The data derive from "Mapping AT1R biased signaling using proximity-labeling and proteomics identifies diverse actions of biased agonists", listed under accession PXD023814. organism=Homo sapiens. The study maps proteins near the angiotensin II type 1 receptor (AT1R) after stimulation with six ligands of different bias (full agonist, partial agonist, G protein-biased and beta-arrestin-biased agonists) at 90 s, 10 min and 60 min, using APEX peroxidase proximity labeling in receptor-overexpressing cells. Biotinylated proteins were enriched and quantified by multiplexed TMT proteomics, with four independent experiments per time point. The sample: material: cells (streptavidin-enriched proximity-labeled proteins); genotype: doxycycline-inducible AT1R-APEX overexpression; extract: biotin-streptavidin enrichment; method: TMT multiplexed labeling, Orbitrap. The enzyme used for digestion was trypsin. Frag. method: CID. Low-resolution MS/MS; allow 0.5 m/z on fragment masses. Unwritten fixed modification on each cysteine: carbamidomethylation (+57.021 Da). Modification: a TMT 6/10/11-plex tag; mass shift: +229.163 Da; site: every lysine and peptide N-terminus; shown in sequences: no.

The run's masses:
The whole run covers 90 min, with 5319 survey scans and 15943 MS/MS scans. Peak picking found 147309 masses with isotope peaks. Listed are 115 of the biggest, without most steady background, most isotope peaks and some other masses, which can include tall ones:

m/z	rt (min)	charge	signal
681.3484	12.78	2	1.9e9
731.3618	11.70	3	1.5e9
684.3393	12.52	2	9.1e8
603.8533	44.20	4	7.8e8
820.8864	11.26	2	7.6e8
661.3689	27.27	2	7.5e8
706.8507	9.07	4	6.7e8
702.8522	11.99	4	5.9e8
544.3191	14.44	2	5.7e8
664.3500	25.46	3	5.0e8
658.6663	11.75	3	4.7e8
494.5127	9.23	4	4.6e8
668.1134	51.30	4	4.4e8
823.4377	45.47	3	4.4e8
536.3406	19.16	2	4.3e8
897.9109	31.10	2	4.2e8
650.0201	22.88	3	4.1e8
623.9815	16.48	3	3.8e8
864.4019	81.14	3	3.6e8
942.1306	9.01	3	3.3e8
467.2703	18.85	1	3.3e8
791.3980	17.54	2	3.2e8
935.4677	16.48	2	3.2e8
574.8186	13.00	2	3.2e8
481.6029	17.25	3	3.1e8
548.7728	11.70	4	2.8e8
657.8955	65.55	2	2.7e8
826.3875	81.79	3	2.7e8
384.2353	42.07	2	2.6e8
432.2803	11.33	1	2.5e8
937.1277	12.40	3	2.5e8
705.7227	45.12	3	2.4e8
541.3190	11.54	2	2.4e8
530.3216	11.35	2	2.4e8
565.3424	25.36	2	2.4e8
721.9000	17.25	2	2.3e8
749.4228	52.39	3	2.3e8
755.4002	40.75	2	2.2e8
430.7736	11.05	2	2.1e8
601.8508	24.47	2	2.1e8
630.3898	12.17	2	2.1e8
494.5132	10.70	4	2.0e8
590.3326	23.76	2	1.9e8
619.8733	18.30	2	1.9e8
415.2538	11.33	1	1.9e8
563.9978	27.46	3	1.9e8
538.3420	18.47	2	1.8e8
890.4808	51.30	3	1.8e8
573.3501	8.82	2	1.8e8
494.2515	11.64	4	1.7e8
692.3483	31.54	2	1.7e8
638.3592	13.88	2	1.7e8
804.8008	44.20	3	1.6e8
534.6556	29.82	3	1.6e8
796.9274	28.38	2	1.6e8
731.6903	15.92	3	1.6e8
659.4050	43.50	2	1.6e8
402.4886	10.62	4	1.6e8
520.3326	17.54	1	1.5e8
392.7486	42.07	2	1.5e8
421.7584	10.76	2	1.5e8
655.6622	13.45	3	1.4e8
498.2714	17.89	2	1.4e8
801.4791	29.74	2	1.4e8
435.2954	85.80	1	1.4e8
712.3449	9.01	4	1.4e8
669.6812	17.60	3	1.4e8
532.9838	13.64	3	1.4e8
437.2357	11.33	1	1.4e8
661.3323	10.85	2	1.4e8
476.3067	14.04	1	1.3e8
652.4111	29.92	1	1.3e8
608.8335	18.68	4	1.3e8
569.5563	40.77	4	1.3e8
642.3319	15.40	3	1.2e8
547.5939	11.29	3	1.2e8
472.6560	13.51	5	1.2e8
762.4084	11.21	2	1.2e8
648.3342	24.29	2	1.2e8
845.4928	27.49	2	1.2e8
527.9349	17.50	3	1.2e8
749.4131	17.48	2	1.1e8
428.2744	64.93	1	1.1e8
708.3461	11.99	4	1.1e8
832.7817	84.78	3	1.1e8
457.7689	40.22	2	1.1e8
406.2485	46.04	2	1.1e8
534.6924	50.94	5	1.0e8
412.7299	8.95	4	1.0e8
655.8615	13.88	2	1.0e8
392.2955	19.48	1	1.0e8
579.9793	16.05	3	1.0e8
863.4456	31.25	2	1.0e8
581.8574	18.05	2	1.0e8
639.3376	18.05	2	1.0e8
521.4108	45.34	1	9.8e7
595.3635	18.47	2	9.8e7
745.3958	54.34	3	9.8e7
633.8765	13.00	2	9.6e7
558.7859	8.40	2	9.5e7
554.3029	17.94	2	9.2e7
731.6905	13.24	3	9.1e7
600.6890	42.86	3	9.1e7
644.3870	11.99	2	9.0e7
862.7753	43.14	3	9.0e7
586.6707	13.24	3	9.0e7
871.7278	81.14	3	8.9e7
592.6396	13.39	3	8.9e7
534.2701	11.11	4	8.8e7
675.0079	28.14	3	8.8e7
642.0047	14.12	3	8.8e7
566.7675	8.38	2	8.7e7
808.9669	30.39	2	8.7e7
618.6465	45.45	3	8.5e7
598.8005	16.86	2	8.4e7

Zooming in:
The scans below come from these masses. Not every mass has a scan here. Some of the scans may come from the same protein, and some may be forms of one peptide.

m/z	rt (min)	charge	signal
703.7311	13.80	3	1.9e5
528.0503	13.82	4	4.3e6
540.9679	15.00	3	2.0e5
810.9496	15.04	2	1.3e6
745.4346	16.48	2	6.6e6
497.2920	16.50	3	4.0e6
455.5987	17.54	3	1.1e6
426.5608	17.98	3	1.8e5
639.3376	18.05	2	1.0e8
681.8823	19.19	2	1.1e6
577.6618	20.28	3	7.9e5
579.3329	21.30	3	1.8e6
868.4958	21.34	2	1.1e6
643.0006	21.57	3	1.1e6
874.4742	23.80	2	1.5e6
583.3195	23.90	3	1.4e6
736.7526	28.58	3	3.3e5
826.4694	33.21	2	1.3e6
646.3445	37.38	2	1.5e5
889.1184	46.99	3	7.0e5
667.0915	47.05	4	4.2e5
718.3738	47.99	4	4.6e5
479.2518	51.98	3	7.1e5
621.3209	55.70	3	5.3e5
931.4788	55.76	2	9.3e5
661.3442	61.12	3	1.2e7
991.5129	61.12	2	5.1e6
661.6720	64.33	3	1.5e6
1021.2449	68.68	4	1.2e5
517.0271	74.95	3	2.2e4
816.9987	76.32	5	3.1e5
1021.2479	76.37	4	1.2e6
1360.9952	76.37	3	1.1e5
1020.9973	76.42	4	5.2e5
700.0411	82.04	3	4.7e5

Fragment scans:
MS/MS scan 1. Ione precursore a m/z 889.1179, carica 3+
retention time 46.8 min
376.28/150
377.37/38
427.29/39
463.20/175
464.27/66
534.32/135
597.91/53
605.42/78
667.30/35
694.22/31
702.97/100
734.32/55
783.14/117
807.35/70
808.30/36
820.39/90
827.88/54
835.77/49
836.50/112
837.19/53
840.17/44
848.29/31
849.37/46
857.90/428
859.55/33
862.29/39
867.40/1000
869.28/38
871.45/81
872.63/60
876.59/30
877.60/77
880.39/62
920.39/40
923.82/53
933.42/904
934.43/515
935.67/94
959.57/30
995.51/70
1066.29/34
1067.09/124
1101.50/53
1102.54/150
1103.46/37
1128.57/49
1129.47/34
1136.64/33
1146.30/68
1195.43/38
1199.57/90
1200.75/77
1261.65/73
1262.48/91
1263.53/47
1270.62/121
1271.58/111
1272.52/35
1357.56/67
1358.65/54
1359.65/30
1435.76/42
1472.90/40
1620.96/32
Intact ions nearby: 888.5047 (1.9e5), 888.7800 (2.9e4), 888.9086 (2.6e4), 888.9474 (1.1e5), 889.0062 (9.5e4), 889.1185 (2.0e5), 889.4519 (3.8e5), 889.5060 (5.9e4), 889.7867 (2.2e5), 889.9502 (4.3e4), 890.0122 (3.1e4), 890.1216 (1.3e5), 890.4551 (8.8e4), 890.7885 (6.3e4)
Interpretation: EEFNALPACPIQATCEAASK (near certain)
Protein: Receptor-type tyrosine-protein phosphatase alpha (PTPRA, P18433)
Ions assigned: 376.28 y1, 377.37 y1+i, 463.20 y2, 464.27 y2+i, 534.32 y3, 597.91 y9^2, 605.42 y4, 702.97 y11^2, 734.32 y5, 783.14 y12^2, 820.39 b5, 857.90 y14-18^2, 867.40 y14^2, 933.42 b6, 934.43 b6+i, 995.51 y7, 1101.50 b8, 1136.64 b19-18^2, 1261.65 b9

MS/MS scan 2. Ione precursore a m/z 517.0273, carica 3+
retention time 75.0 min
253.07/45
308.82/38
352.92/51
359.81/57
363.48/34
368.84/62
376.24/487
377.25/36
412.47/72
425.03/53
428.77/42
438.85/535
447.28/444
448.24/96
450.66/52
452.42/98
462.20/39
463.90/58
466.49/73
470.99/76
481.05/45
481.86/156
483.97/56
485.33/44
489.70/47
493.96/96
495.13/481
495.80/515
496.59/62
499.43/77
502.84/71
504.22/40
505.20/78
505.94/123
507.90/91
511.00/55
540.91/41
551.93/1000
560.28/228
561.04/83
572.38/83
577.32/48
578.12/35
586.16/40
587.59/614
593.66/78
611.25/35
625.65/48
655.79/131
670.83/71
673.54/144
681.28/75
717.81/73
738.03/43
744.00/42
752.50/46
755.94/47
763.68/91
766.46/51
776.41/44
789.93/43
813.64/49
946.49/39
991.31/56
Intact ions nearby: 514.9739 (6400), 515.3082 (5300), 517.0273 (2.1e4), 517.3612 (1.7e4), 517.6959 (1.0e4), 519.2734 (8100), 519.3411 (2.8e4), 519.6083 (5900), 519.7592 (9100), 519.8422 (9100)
Interpretation: HLLGLLLIAK (likely)
Protein: Peroxisomal carnitine O-octanoyltransferase (CROT, Q9UKG9), if the peptide is right
Ions assigned: 376.24 y1, 377.25 y1+i, 438.85 b6^2, 447.28 y2, 448.24 y2+i, 452.42 a2, 495.80 b7^2, 551.93 b8^2, 560.28 y3, 587.59 b9^2, 673.54 y4, 763.68 b5

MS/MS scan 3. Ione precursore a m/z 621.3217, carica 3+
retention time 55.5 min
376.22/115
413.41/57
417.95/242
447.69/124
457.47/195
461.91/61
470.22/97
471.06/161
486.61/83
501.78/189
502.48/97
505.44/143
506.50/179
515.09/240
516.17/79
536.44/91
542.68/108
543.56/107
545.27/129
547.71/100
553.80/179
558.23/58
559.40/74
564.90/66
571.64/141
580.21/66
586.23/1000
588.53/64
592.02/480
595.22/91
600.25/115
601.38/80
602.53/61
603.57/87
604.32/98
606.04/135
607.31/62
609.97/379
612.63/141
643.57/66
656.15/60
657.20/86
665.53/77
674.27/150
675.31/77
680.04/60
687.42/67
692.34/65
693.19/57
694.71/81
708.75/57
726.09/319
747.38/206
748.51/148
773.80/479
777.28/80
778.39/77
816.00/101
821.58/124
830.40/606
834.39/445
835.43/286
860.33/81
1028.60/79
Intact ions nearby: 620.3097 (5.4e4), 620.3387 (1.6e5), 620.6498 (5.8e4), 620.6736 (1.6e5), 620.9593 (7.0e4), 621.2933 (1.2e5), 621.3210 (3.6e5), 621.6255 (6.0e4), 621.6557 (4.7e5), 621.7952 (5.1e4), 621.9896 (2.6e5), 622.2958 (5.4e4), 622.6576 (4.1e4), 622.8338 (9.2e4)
Interpretation: IADAFSPASVDNQLNA (very likely)
Protein: Lipolysis-stimulated lipoprotein receptor (LSR, Q86X29)
Ions assigned: 501.78 b8^2, 536.44 b9-18^2, 545.27 b9^2, 559.40 y5, 600.25 b4, 657.20 y6-17, 674.27 y6, 675.31 y6+i, 747.38 b5, 773.80 b13^2, 830.40 b14^2, 834.39 b6, 835.43 b6+i, 860.33 y8, 1028.60 y10

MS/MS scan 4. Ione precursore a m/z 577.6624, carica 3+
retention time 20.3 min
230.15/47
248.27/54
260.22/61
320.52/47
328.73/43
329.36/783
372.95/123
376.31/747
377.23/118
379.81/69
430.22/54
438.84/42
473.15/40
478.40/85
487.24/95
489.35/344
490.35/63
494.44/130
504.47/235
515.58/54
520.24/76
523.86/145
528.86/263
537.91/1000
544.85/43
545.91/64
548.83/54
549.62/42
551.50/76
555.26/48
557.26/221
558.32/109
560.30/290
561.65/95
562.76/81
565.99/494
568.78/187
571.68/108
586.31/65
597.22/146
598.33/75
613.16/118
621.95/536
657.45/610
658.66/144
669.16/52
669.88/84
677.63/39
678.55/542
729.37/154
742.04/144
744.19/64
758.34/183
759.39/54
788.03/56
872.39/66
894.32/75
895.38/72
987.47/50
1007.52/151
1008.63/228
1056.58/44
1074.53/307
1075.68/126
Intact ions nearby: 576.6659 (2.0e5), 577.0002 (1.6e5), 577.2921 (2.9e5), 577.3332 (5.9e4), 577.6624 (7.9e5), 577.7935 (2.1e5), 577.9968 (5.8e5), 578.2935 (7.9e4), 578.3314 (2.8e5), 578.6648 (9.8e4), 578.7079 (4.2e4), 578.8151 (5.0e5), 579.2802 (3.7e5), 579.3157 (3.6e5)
Interpretation: VTGDGVNDSPALK (near certain)
Protein: Sodium/potassium-transporting ATPase subunit alpha-1 (ATP1A1, P05023) (or a close relative)
Ions assigned: 329.36 b1 or y4^2, 372.95 y5^2, 376.31 y1, 377.23 y1+i, 379.81 b6^2, 478.40 y7-18^2, 487.24 b3 or y7^2, 489.35 y2, 490.35 y2+i, 494.44 b8^2, 528.86 b9-18^2, 537.91 b9^2, 560.30 y3, 571.68 precursor-18^3, 586.31 b10^2, 621.95 b11^2, 657.45 y4, 678.55 b12^2, 758.34 b6, 759.39 b6+i, 872.39 b7, 987.47 b8, 1056.58 b9-18, 1074.53 b9, 1075.68 b9+i

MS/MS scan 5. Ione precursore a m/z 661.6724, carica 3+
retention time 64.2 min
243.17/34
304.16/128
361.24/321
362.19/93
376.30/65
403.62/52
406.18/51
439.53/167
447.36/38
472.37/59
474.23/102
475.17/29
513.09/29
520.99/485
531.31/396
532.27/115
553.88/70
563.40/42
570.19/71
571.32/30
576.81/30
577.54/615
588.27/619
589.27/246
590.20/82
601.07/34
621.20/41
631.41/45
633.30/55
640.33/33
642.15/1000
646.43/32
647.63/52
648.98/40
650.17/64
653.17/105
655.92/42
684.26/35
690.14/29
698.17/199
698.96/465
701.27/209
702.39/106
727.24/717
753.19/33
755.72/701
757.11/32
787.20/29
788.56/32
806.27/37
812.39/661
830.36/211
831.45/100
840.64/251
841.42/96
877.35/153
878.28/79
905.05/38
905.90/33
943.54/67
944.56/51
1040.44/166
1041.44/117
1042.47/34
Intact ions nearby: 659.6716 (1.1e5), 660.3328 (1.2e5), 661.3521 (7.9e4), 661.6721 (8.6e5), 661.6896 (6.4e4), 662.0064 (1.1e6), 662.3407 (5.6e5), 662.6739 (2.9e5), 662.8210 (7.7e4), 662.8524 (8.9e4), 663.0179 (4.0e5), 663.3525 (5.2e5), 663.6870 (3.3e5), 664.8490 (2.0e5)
Interpretation: DAFQN[Deamidated]AYLELGGLGER (likely) or DAFQ[Deamidated]NAYLELGGLGER (long shot)
The doubt is over which residue is modified.
Protein: Sodium/potassium-transporting ATPase subunit alpha-1 (ATP1A1, P05023)
Ions assigned (first sequence): 304.16 y2, 361.24 y3, 362.19 y3+i, 472.37 y9^2, 474.23 y4, 475.17 y4+i, 531.31 y5, 532.27 y5+i, 553.88 y10^2, 563.40 b3, 577.54 b8^2, 588.27 y6, 642.15 b9^2, 698.17 b10^2, 701.27 y7, 702.39 y7+i, 727.24 b11^2, 755.72 b12^2, 806.27 b5, 812.39 b13^2, 830.36 y8, 831.45 y8+i, 840.64 b14^2, 877.35 b6, 878.28 b6+i, 905.05 b15^2, 943.54 y9, 944.56 y9+i, 1040.44 b7, 1041.44 b7+i

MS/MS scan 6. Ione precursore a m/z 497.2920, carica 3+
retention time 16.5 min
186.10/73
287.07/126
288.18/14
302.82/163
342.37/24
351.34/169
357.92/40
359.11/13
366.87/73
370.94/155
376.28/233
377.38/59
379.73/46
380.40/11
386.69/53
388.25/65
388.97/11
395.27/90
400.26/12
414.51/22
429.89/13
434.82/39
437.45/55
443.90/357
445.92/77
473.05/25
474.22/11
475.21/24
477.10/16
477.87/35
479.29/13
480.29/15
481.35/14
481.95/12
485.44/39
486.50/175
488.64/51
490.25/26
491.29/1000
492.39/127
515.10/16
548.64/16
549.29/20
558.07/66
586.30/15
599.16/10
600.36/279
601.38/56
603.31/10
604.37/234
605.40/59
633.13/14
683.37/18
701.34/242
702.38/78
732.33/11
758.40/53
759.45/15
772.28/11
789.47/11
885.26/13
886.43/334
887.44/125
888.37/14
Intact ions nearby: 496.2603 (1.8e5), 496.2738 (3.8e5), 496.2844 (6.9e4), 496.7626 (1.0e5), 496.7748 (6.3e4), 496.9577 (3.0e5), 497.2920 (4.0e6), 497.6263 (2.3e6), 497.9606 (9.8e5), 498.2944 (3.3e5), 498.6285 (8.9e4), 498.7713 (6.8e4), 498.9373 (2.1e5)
Interpretation: EQITGQIDK (near certain)
Protein: E3 ubiquitin-protein ligase RBBP6 (RBBP6, Q7Z6E9)
Ions assigned: 302.82 y3^2, 342.37 b4-18^2, 351.34 b4^2, 366.87 y4^2, 370.94 b5-18^2, 376.28 y1, 377.38 y1+i, 379.73 b5^2, 395.27 y5^2, 434.82 b6-18^2, 443.90 b6^2, 445.92 y6^2, 491.29 y2, 492.39 y2+i, 600.36 b3, 601.38 b3+i, 604.37 y3, 605.40 y3+i, 701.34 b4, 702.38 b4+i, 758.40 b5, 759.45 b5+i, 789.47 y5, 886.43 b6, 887.44 b6+i

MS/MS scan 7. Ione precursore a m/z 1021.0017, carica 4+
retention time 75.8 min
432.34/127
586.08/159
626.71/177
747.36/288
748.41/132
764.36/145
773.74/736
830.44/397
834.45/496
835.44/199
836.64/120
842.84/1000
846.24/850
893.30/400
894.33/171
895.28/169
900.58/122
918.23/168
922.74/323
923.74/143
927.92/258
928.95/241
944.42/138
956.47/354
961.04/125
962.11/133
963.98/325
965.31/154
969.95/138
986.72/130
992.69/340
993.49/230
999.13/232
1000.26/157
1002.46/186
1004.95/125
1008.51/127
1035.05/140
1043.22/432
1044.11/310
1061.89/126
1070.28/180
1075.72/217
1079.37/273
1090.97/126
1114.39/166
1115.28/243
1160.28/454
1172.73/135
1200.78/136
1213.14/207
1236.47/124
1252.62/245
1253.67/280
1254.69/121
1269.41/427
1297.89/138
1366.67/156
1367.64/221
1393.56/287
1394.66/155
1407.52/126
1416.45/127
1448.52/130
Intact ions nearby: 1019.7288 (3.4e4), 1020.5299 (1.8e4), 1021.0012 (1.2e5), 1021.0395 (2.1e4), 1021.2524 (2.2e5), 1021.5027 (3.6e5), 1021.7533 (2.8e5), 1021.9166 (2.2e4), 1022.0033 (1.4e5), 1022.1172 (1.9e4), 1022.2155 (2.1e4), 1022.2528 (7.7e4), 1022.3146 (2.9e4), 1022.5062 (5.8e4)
Interpretation: IADAFSPASVDNQLNAQLAAGNPGYNPYVECQDSVR (very likely)
Protein: Lipolysis-stimulated lipoprotein receptor (LSR, Q86X29)
Ions assigned: 747.36 b5, 748.41 b5+i, 764.36 y6, 834.45 b6, 835.44 b6+i, 893.30 y7, 894.33 y7+i, 927.92 y16^2, 992.69 y8, 999.13 y18^2, 1002.46 b8, 1043.22 b18^2, 1114.39 b20^2, 1252.62 y10, 1366.67 y11

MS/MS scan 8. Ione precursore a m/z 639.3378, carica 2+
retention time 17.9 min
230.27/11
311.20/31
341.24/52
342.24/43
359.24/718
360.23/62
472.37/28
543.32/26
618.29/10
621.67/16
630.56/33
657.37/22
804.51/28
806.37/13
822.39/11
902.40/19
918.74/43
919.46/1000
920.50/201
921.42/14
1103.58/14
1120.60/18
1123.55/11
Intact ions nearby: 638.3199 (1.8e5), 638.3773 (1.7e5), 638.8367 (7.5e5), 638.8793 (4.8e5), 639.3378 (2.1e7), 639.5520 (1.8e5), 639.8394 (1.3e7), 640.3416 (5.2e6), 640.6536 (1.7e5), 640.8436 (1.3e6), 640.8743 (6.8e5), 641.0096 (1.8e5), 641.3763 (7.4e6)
Interpretation: ELANFDPSR (near certain)
Protein: Lipolysis-stimulated lipoprotein receptor (LSR, Q86X29)
Ions assigned: 311.20 y5^2, 341.24 y3-18, 359.24 y3 or b1, 472.37 b2, 543.32 b3, 630.56 precursor-18^2, 657.37 b4, 804.51 b5, 919.46 y8, 920.50 y8+i, 1103.58 b8

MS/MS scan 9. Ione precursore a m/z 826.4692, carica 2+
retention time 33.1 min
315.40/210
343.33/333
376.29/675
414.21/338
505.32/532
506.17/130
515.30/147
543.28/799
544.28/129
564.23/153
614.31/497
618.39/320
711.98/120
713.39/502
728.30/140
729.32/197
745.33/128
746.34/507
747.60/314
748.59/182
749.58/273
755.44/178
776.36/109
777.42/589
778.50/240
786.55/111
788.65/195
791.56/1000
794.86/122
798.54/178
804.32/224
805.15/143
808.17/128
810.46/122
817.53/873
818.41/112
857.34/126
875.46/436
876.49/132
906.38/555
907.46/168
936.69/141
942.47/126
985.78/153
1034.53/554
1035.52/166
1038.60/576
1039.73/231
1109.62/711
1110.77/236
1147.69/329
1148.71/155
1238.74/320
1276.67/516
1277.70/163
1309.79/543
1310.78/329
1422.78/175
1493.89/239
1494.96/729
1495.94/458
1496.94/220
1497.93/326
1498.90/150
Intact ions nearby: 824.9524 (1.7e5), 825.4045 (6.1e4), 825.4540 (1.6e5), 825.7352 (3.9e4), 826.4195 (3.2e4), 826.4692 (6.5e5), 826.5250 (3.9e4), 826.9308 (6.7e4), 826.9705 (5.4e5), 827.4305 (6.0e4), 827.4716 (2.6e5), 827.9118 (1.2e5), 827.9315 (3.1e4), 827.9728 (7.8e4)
Interpretation: LAEAYEQIEK (near certain)
Protein: Phospholipid-transporting ATPase IH (ATP11A, P98196)
Ions assigned: 315.40 a1, 343.33 b1, 376.29 y1, 414.21 b2, 505.32 y2, 506.17 y2+i, 515.30 a3, 543.28 b3, 544.28 b3+i, 614.31 b4, 618.39 y3, 746.34 y4, 777.42 b5, 778.50 b5+i, 817.53 precursor-18^2, 875.46 y5, 876.49 y5+i, 906.38 b6, 907.46 b6+i, 1034.53 b7, 1035.52 b7+i, 1038.60 y6, 1039.73 y6+i, 1109.62 y7, 1110.77 y7+i, 1147.69 b8, 1148.71 b8+i, 1238.74 y8, 1276.67 b9, 1277.70 b9+i, 1309.79 y9, 1310.78 y9+i

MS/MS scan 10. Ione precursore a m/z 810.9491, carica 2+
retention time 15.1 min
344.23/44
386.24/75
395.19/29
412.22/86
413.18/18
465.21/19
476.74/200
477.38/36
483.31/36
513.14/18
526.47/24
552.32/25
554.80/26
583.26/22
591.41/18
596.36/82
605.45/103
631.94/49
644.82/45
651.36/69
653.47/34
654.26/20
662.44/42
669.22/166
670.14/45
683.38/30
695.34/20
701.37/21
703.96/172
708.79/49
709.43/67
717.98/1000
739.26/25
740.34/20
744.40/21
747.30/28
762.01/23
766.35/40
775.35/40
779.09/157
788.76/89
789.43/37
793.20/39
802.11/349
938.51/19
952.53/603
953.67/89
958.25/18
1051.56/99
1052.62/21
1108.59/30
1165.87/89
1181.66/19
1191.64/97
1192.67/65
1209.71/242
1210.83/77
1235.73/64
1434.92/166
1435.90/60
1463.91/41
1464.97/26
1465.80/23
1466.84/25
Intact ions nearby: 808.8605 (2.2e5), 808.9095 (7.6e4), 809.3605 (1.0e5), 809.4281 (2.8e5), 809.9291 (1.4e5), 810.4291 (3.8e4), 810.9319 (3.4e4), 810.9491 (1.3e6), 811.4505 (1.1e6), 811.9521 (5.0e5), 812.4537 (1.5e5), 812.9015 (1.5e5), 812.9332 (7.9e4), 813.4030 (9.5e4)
Interpretation: RPLSGPDVGTPQPA (near certain)
Protein: Serine/threonine-protein kinase PAK 4 (PAK4, O96013)
Ions assigned: 386.24 b1, 395.19 y4-17, 412.22 y4, 413.18 y4+i, 465.21 b2-18, 476.74 b7^2, 483.31 b2, 552.32 y6-18, 596.36 b3, 605.45 b10^2, 651.36 y7-18, 669.22 y7, 670.14 y7+i, 683.38 b4, 717.98 b12^2, 766.35 y8-18, 802.11 precursor-18^2, 952.53 b7, 953.67 b7+i, 1051.56 b8, 1052.62 b8+i, 1108.59 b9, 1191.64 b10-18, 1209.71 b10, 1210.83 b10+i, 1235.73 y13, 1434.92 b12, 1435.90 b12+i

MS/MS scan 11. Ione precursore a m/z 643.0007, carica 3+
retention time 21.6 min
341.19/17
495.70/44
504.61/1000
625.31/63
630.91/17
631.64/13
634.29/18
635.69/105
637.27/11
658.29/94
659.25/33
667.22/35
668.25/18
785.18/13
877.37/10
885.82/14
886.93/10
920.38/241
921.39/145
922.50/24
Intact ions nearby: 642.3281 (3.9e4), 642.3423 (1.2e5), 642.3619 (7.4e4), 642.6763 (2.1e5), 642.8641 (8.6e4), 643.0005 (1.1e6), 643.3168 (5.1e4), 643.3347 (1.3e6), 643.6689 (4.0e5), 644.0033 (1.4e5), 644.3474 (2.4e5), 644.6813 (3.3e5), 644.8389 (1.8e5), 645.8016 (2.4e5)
Interpretation: ELAN[Deamidated]FDPSRPGPPSGR (very likely)
Protein: Lipolysis-stimulated lipoprotein receptor (LSR, Q86X29)
Ions assigned: 504.61 y10^2, 635.69 y12^2, 658.29 b4, 659.25 b4+i, 667.22 y7, 668.25 y7+i, 920.38 b6, 921.39 b6+i

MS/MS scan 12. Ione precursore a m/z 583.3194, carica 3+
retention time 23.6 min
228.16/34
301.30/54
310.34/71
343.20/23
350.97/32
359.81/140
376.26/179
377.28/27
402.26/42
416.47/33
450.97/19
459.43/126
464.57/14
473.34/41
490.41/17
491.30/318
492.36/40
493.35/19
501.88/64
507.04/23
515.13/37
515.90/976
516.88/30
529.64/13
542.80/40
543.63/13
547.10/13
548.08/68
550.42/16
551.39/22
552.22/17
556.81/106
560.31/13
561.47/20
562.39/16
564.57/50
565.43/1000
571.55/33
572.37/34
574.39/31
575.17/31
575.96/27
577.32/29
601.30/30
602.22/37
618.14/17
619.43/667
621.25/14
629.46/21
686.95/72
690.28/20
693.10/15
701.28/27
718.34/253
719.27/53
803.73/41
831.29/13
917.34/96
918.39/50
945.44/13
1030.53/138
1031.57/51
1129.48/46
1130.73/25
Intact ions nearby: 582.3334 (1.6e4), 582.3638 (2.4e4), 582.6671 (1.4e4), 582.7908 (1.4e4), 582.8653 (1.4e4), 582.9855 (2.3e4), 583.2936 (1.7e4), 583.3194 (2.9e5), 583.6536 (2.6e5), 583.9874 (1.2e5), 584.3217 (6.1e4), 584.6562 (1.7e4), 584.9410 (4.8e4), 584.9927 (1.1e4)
Interpretation: GCENLNIVQDK (near certain)
Protein: FMR1-interacting protein NUFIP2 (NUFIP2, Q7Z417)
Ions assigned: 310.34 y3^2, 359.81 y4^2, 376.26 y1, 377.28 y1+i, 402.26 b5^2, 416.47 y5^2, 459.43 b6^2, 491.30 y2, 492.36 y2+i, 515.90 b7^2, 565.43 b8^2, 601.30 y3-18, 619.43 y3, 629.46 b9^2, 686.95 b10^2, 718.34 y4, 719.27 y4+i, 917.34 b6, 918.39 b6+i, 1030.53 b7, 1031.57 b7+i, 1129.48 b8

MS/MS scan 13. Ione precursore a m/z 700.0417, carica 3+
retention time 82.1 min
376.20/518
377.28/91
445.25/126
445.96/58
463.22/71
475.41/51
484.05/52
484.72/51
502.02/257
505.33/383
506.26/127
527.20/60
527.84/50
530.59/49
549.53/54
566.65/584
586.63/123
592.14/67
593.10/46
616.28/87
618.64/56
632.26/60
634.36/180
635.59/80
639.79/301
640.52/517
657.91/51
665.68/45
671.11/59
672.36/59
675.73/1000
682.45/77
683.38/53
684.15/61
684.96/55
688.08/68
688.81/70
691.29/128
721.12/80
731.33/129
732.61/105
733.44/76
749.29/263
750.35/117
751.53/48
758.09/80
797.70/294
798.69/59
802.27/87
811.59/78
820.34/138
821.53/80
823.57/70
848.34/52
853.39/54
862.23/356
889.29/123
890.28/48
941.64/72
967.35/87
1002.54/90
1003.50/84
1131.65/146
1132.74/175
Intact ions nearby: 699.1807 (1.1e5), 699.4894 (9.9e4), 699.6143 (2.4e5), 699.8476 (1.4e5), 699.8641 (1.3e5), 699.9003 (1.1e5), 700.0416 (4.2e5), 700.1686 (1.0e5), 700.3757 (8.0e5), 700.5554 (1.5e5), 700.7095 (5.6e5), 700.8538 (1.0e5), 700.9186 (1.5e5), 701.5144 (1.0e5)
Interpretation: LAAFADALEFADEEK (near certain)
Protein: Polynucleotide 5'-hydroxyl-kinase NOL9 (NOL9, Q5SY16)
Ions assigned: 376.20 y1, 377.28 y1+i, 445.25 b7^2, 502.02 b8^2, 505.33 y2, 506.26 y2+i, 566.65 b9^2, 616.28 y3-18, 634.36 y3, 639.79 b10^2, 675.73 b11^2, 731.33 y4-18, 749.29 y4, 750.35 y4+i, 797.70 b13^2, 802.27 y5-18, 820.34 y5, 821.53 y5+i, 862.23 b14^2, 889.29 b7, 890.28 b7+i, 967.35 y6, 1002.54 b8, 1131.65 b9

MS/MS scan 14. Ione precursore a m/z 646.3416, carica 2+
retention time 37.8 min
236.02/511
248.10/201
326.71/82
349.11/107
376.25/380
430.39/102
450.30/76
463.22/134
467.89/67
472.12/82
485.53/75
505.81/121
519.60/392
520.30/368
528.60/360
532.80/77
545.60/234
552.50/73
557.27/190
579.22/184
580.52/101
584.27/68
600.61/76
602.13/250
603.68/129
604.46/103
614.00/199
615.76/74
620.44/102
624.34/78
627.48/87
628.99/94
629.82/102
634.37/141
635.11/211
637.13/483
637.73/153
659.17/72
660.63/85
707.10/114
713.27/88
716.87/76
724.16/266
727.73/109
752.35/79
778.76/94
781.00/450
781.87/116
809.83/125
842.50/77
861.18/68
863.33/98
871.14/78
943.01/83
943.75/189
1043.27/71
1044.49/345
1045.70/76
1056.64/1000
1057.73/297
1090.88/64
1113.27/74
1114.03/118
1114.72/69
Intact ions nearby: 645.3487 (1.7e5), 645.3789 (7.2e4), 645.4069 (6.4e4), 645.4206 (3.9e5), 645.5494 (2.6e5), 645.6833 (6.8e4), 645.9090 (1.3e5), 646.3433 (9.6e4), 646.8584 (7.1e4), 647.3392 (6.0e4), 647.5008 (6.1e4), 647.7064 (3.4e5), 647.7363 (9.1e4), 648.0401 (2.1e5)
Interpretation: SLPSVETLGC (near certain)
Protein: Sarcoplasmic/endoplasmic reticulum calcium ATPase 2 (ATP2A2, P16615) (or a close relative)
Ions assigned: 236.02 y2, 349.11 y3, 430.39 b2, 450.30 y4, 579.22 y5, 637.13 precursor-18^2, 842.50 b6, 1056.64 b8, 1057.73 b8+i

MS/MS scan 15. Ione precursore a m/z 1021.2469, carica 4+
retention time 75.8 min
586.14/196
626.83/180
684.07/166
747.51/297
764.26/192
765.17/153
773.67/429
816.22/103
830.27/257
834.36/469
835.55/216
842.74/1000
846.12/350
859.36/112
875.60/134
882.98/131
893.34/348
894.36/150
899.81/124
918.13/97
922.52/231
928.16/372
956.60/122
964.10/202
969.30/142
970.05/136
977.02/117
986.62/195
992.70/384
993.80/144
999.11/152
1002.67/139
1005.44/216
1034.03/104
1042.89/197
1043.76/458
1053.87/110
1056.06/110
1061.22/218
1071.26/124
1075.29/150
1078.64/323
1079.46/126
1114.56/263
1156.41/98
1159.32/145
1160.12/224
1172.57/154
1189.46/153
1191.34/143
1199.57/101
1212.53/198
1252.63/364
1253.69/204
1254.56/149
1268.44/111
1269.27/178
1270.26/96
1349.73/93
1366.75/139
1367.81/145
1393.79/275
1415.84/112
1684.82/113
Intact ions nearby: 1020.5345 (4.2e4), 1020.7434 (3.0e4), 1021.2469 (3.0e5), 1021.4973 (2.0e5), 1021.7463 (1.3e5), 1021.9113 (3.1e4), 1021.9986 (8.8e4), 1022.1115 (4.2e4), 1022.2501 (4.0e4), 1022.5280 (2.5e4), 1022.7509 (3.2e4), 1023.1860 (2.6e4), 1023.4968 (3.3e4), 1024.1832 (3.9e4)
Interpretation: IADAFSPASVDNQLNAQLAAGNPGYN[Deamidated]PYVECQDSVR (toss-up) or IADAFSPASVDNQLNAQLAAGNPGYNPYVECQDSVR selected as M+1 (long shot)
A deamidated peptide is hard to tell from a heavier isotope of the unmodified one.
Protein: Lipolysis-stimulated lipoprotein receptor (LSR, Q86X29), if the peptide is right
Ions assigned (first sequence): 626.83 y10^2, 747.51 b5, 764.26 y6, 773.67 b13^2, 834.36 b6, 835.55 b6+i, 893.34 y7, 894.36 y7+i, 964.10 y17^2, 992.70 y8, 993.80 y8+i, 1002.67 b8, 1056.06 y19^2, 1078.64 b19^2, 1114.56 b20^2, 1199.57 b22^2, 1212.53 y22^2, 1252.63 y10, 1253.69 y10+i, 1269.27 y23^2, 1367.81 y11, 1415.84 b26^2, 1684.82 y14

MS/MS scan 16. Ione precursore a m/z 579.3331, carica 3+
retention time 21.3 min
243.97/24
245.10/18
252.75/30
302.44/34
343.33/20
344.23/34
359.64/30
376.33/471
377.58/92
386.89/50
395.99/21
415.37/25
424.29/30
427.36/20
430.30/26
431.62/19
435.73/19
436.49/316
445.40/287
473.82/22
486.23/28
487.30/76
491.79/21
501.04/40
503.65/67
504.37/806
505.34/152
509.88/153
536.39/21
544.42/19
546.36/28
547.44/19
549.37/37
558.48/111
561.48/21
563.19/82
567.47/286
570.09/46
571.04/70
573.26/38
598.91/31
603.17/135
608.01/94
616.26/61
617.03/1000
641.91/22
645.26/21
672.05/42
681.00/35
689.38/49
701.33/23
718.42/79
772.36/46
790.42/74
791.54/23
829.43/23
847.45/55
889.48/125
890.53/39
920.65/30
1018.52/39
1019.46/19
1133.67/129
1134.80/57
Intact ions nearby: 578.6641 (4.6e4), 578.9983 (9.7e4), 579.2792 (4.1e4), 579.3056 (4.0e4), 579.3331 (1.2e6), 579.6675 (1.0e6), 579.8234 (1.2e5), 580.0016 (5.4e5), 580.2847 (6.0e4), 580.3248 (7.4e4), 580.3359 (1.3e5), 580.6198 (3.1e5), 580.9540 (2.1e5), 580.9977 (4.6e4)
Interpretation: LSTGTTVEDVQK (near certain)
Protein: Pleckstrin homology-like domain family B member 2 (PHLDB2, Q86SQ0)
Ions assigned: 343.33 b1, 376.33 y1, 430.30 b2, 436.49 b7-18^2, 445.40 b7^2, 473.82 y6^2, 487.30 y2-17, 504.37 y2, 505.34 y2+i, 509.88 b8^2, 558.48 b9-18^2, 567.47 b9^2, 603.17 y9^2, 608.01 b10-18^2, 617.03 b10^2, 681.00 b11^2, 689.38 b5, 718.42 y4, 790.42 b6, 791.54 b6+i, 829.43 y5-18, 847.45 y5, 889.48 b7, 890.53 b7+i, 1018.52 b8, 1019.46 b8+i, 1133.67 b9, 1134.80 b9+i

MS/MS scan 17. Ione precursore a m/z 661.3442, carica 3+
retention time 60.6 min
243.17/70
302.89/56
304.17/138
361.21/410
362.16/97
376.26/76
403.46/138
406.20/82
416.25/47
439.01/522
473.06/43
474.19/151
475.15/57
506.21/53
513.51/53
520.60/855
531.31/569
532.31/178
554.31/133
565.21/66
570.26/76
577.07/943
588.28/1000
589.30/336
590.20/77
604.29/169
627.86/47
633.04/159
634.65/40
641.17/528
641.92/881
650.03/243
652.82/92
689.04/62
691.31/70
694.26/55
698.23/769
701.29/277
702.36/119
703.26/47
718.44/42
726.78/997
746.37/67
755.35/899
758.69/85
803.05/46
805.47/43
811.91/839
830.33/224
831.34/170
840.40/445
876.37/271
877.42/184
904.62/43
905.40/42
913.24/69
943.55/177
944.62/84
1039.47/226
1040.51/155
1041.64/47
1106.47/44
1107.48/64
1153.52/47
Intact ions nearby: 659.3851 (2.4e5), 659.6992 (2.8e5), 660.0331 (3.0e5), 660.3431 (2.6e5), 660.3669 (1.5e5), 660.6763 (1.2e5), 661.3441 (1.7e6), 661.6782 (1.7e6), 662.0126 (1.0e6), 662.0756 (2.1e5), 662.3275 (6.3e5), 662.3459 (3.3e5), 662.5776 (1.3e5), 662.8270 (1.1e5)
Interpretation: DAFQNAYLELGGLGER (near certain)
Protein: Sodium/potassium-transporting ATPase subunit alpha-1 (ATP1A1, P05023)
Ions assigned: 304.17 y2, 361.21 y3, 362.16 y3+i, 416.25 b2, 474.19 y4, 475.15 y4+i, 531.31 y5, 532.31 y5+i, 570.26 y6-18, 577.07 b8^2, 588.28 y6, 641.17 b9^2, 691.31 b4, 698.23 b10^2, 701.29 y7, 702.36 y7+i, 726.78 b11^2, 755.35 b12^2, 805.47 b5, 811.91 b13^2, 830.33 y8, 840.40 b14^2, 876.37 b6, 877.42 b6+i, 904.62 b15^2, 943.55 y9, 944.62 y9+i, 1039.47 b7, 1040.51 b7+i, 1106.47 y10

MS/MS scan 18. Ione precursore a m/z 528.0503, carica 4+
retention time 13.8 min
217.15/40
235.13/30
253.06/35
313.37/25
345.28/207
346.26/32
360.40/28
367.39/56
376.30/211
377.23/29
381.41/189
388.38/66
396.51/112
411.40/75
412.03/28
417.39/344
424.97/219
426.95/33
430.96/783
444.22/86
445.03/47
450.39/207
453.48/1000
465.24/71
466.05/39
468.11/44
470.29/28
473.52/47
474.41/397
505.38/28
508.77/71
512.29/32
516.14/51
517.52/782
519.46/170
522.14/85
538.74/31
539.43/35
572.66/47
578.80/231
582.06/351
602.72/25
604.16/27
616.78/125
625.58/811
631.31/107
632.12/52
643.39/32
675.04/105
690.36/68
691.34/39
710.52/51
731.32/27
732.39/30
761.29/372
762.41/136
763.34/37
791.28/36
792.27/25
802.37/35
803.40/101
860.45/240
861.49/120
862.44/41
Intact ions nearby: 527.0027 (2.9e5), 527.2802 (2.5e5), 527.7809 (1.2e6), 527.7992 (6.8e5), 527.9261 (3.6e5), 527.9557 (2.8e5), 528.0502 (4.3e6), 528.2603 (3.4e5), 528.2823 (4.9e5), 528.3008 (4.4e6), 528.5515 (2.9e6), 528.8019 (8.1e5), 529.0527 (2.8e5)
Interpretation: YEPAAVSEQGDKK (near certain)
Protein: Sodium/potassium-transporting ATPase subunit alpha-1 (ATP1A1, P05023)
Ions assigned: 376.30 y1, 377.23 y1+i, 381.41 b5^2, 417.39 y7^3, 424.97 y3^2, 430.96 b6^2, 450.39 y8^3, 453.48 y4^2, 474.41 b7^2, 517.52 y5^2, 522.14 b2, 582.06 y6^2, 625.58 y7^2, 631.31 b10^2, 675.04 y8^2, 690.36 b4, 691.34 b4+i, 710.52 y9^2, 761.29 b5, 762.41 b5+i, 860.45 b6, 861.49 b6+i

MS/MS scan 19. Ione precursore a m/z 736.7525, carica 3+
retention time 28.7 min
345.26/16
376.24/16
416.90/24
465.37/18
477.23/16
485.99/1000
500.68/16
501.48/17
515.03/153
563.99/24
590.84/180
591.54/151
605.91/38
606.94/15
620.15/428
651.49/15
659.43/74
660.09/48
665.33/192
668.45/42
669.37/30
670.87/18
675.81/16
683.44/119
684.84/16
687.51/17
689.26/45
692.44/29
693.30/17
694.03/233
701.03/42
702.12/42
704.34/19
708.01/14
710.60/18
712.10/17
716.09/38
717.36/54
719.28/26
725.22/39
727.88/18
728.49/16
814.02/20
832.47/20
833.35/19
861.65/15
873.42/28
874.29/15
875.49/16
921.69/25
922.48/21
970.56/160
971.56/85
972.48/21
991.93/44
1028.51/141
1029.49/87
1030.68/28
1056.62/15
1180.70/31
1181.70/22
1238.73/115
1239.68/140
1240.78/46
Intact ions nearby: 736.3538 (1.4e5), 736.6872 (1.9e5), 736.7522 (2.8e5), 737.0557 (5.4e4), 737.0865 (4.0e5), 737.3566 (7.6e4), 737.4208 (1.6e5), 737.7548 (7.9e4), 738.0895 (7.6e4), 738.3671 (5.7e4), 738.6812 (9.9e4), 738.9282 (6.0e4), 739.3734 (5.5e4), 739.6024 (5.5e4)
Interpretation: HPPAEAPVPIPPSPDTK (near certain)
Protein: Serine/threonine-protein kinase STK11 (STK11, Q15831)
Ions assigned: 416.90 b6^2, 485.99 y7^2, 515.03 b8^2, 590.84 y9^2, 620.15 b10^2, 659.43 b11-18^2, 668.45 b11^2, 832.47 b6, 873.42 y6, 874.29 y6+i, 921.69 y16^2, 970.56 y7, 971.56 y7+i, 1028.51 b8, 1029.49 b8+i, 1180.70 y9, 1181.70 y9+i, 1238.73 b10

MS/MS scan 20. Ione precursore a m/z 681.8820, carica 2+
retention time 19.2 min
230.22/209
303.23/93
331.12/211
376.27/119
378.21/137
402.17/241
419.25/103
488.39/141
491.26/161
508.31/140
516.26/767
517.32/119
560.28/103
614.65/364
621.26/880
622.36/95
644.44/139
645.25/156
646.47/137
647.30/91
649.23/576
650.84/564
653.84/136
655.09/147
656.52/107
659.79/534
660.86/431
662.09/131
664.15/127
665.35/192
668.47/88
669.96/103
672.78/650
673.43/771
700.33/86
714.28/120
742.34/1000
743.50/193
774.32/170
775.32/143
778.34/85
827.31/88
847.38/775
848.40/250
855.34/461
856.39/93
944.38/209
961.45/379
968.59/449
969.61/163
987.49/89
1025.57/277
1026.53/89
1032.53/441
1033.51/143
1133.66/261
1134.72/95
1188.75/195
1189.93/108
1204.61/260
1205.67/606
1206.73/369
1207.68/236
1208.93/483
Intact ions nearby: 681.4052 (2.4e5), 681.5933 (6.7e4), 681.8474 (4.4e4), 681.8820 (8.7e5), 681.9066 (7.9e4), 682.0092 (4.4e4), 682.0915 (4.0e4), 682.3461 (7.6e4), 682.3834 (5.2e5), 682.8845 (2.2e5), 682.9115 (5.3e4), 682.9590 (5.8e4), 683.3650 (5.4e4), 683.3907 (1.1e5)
Interpretation: TANPEILGYR (near certain)
Protein: Kin of IRRE-like protein 1 (KIRREL1, Q96J84)
Ions assigned: 303.23 a1, 331.12 b1, 402.17 b2, 488.39 a3, 508.31 y4, 516.26 b3, 517.32 b3+i, 621.26 y5, 622.36 y5+i, 672.78 precursor-18^2, 742.34 b5, 743.50 b5+i, 847.38 y7, 848.40 y7+i, 855.34 b6, 856.39 b6+i, 944.38 y8-17, 961.45 y8, 968.59 b7, 969.61 b7+i, 1025.57 b8, 1026.53 b8+i, 1032.53 y9, 1033.51 y9+i

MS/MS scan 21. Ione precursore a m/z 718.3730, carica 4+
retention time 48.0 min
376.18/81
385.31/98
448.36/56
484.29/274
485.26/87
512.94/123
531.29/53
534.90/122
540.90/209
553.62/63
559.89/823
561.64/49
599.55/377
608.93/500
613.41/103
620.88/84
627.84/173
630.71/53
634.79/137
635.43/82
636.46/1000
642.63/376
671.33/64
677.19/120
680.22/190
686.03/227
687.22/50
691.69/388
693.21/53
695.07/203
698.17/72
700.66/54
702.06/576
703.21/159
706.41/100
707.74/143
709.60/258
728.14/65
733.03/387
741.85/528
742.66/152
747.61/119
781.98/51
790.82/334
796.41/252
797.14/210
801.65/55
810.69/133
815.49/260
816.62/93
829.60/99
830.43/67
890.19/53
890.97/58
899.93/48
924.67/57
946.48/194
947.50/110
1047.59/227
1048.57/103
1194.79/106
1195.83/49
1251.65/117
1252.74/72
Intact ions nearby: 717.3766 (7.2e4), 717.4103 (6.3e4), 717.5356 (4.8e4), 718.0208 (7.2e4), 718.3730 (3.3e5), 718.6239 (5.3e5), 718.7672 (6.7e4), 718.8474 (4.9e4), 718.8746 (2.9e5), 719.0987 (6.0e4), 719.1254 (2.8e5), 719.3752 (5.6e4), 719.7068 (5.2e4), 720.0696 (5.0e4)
Interpretation: GRPPEEEPFITHGFTMTTEVPLR (near certain)
Protein: 1-phosphatidylinositol 4,5-bisphosphate phosphodiesterase beta-3 (PLCB3, Q01970)
Ions assigned: 385.31 y3, 448.36 b6^2, 484.29 y4, 485.26 y4+i, 512.94 b7^2, 540.90 b12^3, 559.89 b13^3, 608.93 b14^3, 613.41 y5, 634.79 b9^2, 642.63 b15^3, 686.03 y12-18^2 or b16^3, 691.69 b10^2, 695.07 y12^2, 733.03 b11-18^2, 741.85 b11^2, 810.69 b12^2, 815.49 y7, 816.62 y7+i, 946.48 y8, 947.50 y8+i, 1047.59 y9, 1048.57 y9+i, 1251.65 y11, 1252.74 y11+i

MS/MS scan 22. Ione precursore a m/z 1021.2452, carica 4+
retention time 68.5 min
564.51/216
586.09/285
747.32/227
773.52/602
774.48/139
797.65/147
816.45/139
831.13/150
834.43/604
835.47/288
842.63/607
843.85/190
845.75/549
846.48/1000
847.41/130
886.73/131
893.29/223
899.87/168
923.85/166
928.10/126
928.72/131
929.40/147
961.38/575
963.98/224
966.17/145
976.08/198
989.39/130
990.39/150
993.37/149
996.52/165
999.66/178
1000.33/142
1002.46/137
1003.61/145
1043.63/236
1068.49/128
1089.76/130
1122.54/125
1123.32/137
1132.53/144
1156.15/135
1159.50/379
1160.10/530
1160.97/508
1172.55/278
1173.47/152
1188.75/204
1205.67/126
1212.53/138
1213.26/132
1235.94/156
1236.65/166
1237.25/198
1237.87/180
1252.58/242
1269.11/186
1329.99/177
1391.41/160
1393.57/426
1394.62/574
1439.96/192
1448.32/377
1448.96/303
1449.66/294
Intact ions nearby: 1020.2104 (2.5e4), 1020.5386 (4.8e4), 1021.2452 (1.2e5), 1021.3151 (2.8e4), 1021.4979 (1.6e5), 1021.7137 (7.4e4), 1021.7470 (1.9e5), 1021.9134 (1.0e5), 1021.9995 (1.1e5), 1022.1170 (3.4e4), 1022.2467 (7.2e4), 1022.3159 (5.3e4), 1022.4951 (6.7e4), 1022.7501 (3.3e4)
Interpretation: IADAFSPASVDNQLNAQLAAGNPGYNPYVECQDSVR selected as M+1 (toss-up) or IADAFSPASVDNQLNAQLAAGNPGYN[Deamidated]PYVECQDSVR (long shot) or IADAFSPASVDNQLNAQLAAGN[Deamidated]PGYNPYVECQDSVR (long shot)
Protein: Lipolysis-stimulated lipoprotein receptor (LSR, Q86X29), if the peptide is right
Ions assigned (first sequence): 747.32 b5 or y6-17, 773.52 b13^2, 816.45 b6-18, 834.43 b6, 835.47 b6+i, 842.63 y14^2, 893.29 y7, 928.10 y16^2, 1002.46 b8, 1188.75 b10, 1212.53 y22^2, 1252.58 y10

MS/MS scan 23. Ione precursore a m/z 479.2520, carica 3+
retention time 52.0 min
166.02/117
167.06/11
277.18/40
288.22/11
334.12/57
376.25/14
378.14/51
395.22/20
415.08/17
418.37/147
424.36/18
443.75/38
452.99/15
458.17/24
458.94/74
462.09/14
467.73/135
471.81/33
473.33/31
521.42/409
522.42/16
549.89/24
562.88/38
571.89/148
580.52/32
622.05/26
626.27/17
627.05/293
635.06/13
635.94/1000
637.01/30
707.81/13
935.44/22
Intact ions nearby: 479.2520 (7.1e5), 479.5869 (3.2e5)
Interpretation: unknown

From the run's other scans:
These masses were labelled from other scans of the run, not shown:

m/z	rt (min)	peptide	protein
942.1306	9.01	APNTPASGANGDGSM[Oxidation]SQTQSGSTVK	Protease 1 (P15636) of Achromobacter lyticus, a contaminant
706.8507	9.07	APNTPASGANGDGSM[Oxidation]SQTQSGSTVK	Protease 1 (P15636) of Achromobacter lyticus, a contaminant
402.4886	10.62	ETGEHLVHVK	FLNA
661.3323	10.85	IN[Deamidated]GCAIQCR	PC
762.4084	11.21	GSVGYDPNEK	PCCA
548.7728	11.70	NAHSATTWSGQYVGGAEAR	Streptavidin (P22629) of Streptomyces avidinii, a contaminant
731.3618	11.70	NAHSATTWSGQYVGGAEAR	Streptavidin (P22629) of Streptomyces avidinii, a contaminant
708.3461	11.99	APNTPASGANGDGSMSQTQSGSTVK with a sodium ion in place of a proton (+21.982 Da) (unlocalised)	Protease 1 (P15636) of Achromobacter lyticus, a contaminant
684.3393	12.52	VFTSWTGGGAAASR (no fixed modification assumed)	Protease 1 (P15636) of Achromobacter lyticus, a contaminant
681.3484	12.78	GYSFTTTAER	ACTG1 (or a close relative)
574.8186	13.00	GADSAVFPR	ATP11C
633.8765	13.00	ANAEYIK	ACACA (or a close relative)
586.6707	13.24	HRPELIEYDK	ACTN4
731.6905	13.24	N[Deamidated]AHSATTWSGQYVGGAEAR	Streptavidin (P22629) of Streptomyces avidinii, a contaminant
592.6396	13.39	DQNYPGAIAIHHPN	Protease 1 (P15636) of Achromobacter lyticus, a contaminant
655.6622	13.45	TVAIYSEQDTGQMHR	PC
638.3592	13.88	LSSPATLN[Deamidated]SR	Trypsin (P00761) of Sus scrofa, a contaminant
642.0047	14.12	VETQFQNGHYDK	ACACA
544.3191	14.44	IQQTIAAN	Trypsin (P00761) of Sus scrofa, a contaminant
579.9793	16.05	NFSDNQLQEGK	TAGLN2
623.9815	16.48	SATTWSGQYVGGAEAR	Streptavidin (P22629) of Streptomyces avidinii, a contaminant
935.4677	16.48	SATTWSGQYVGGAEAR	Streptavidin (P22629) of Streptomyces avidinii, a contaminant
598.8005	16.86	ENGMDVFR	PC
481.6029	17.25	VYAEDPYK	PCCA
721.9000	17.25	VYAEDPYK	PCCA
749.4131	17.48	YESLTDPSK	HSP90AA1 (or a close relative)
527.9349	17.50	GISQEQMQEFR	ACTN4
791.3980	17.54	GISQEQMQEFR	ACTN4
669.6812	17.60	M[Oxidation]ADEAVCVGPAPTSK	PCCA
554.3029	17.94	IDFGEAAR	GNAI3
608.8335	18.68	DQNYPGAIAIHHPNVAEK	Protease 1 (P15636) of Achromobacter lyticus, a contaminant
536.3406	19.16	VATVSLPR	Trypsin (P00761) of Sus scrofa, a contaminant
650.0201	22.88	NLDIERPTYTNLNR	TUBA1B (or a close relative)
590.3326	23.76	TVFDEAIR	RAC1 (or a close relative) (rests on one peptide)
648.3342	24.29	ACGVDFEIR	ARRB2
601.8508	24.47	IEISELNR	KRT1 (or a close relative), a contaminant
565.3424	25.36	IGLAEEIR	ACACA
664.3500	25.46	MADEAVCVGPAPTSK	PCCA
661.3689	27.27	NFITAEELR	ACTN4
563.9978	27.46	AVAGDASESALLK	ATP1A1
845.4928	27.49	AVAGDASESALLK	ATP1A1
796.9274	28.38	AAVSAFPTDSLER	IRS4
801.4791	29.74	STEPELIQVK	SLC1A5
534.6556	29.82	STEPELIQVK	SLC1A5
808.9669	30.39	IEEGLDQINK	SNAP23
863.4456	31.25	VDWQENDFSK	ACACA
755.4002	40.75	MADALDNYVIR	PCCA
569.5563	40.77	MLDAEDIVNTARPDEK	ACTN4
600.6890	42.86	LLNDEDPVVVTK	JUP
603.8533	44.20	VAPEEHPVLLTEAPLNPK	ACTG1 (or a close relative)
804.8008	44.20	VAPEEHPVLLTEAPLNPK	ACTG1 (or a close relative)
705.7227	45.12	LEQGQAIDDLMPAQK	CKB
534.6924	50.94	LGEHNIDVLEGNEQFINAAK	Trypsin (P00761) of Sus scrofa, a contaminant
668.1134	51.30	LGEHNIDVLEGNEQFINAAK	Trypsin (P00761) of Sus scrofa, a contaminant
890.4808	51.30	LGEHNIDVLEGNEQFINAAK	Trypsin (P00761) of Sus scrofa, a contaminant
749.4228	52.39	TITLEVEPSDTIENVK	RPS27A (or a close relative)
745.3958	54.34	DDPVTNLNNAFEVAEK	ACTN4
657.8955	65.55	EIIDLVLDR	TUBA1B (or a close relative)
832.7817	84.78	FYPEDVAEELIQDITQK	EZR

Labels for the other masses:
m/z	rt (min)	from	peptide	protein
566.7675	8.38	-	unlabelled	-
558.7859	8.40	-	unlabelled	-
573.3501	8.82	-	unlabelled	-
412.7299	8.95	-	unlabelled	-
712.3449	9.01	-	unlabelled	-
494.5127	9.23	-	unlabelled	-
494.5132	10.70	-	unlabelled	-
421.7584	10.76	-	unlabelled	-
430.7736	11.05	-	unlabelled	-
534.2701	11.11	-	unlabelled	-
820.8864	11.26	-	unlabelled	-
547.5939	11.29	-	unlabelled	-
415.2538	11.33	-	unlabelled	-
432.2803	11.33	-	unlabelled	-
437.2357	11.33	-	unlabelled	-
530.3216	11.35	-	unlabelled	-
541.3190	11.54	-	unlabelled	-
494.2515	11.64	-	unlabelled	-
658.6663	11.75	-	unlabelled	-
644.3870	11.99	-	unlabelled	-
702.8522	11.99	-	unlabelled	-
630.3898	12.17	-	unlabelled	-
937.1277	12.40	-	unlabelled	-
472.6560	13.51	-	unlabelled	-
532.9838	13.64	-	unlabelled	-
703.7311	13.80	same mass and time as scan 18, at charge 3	YEPAAVSEQGDKK	ATP1A1
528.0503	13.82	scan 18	YEPAAVSEQGDKK	ATP1A1
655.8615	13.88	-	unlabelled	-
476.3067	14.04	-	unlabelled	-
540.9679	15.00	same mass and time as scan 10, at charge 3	RPLSGPDVGTPQPA	PAK4
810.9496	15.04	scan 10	RPLSGPDVGTPQPA	PAK4
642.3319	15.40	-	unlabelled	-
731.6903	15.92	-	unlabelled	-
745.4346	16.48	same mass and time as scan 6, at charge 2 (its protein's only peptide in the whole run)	EQITGQIDK	RBBP6 (rests on one peptide)
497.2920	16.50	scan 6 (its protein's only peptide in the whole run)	EQITGQIDK	RBBP6 (rests on one peptide)
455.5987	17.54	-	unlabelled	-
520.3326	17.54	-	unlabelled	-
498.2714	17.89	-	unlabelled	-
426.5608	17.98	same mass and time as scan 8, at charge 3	ELANFDPSR	LSR
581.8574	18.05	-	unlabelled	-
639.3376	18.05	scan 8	ELANFDPSR	LSR
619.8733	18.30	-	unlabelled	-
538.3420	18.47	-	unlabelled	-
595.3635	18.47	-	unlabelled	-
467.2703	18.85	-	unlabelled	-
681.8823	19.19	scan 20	TANPEILGYR	KIRREL1
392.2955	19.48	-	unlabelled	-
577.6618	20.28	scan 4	VTGDGVNDSPALK	ATP1A1 (or a close relative)
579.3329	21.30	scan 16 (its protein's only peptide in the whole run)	LSTGTTVEDVQK	PHLDB2 (rests on one peptide)
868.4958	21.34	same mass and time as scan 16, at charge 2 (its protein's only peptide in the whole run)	LSTGTTVEDVQK	PHLDB2 (rests on one peptide)
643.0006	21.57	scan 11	ELAN[Deamidated]FDPSRPGPPSGR	LSR
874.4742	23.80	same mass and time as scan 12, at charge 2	GCENLNIVQDK	NUFIP2
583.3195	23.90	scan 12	GCENLNIVQDK	NUFIP2
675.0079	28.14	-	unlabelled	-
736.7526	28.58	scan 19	HPPAEAPVPIPPSPDTK	STK11
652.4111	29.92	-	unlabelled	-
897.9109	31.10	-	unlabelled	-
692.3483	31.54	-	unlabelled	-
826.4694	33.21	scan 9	LAEAYEQIEK	ATP11A
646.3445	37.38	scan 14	SLPSVETLGC	ATP2A2 (or a close relative)
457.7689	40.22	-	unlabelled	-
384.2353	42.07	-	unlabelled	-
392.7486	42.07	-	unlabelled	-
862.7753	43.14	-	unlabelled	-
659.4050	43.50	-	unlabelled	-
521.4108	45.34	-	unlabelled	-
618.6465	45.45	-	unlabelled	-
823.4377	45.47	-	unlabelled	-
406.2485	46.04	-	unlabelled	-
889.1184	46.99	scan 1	EEFNALPACPIQATCEAASK	PTPRA
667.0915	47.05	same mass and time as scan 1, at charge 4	EEFNALPACPIQATCEAASK	PTPRA
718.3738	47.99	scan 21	GRPPEEEPFITHGFTMTTEVPLR	PLCB3
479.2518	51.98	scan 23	unlabelled	-
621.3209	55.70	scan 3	IADAFSPASVDNQLNA	LSR
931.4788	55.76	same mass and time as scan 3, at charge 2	IADAFSPASVDNQLNA	LSR
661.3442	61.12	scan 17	DAFQNAYLELGGLGER	ATP1A1
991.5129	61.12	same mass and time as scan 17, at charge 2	DAFQNAYLELGGLGER	ATP1A1
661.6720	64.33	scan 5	DAFQN[Deamidated]AYLELGGLGER (site uncertain)	ATP1A1
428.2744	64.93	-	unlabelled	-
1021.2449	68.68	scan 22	IADAFSPASVDNQLNAQLAAGNPGYNPYVECQDSVR selected as M+1 (uncertain)	LSR, if the peptide is right
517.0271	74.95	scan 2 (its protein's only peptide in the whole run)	HLLGLLLIAK (uncertain)	CROT, if the peptide is right (rests on one peptide)
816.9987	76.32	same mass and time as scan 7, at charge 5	IADAFSPASVDNQLNAQLAAGNPGYNPYVECQDSVR	LSR
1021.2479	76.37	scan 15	IADAFSPASVDNQLNAQLAAGNPGYN[Deamidated]PYVECQDSVR (only a guess)	LSR, if the peptide is right
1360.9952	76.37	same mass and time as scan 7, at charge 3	IADAFSPASVDNQLNAQLAAGNPGYNPYVECQDSVR	LSR
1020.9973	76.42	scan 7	IADAFSPASVDNQLNAQLAAGNPGYNPYVECQDSVR	LSR
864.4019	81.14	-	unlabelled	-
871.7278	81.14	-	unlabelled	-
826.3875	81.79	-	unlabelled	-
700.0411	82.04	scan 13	LAAFADALEFADEEK	NOL9
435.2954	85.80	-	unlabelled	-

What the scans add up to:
- Scans 3, 7, 8 and 11: 4 peptides of Lipolysis-stimulated lipoprotein receptor (LSR, Q86X29). These scans cover residues 136-171 and 411-426 of its 649 residues. Scans 15 and 22 may belong here too.
- Scans 4, 5, 17 and 18: 3 peptides of Sodium/potassium-transporting ATPase subunit alpha-1 (ATP1A1, P05023). These scans cover residues 10-22, 536-551 and 714-726 of its 1023 residues. 1 of the peptides could also come from a close relative.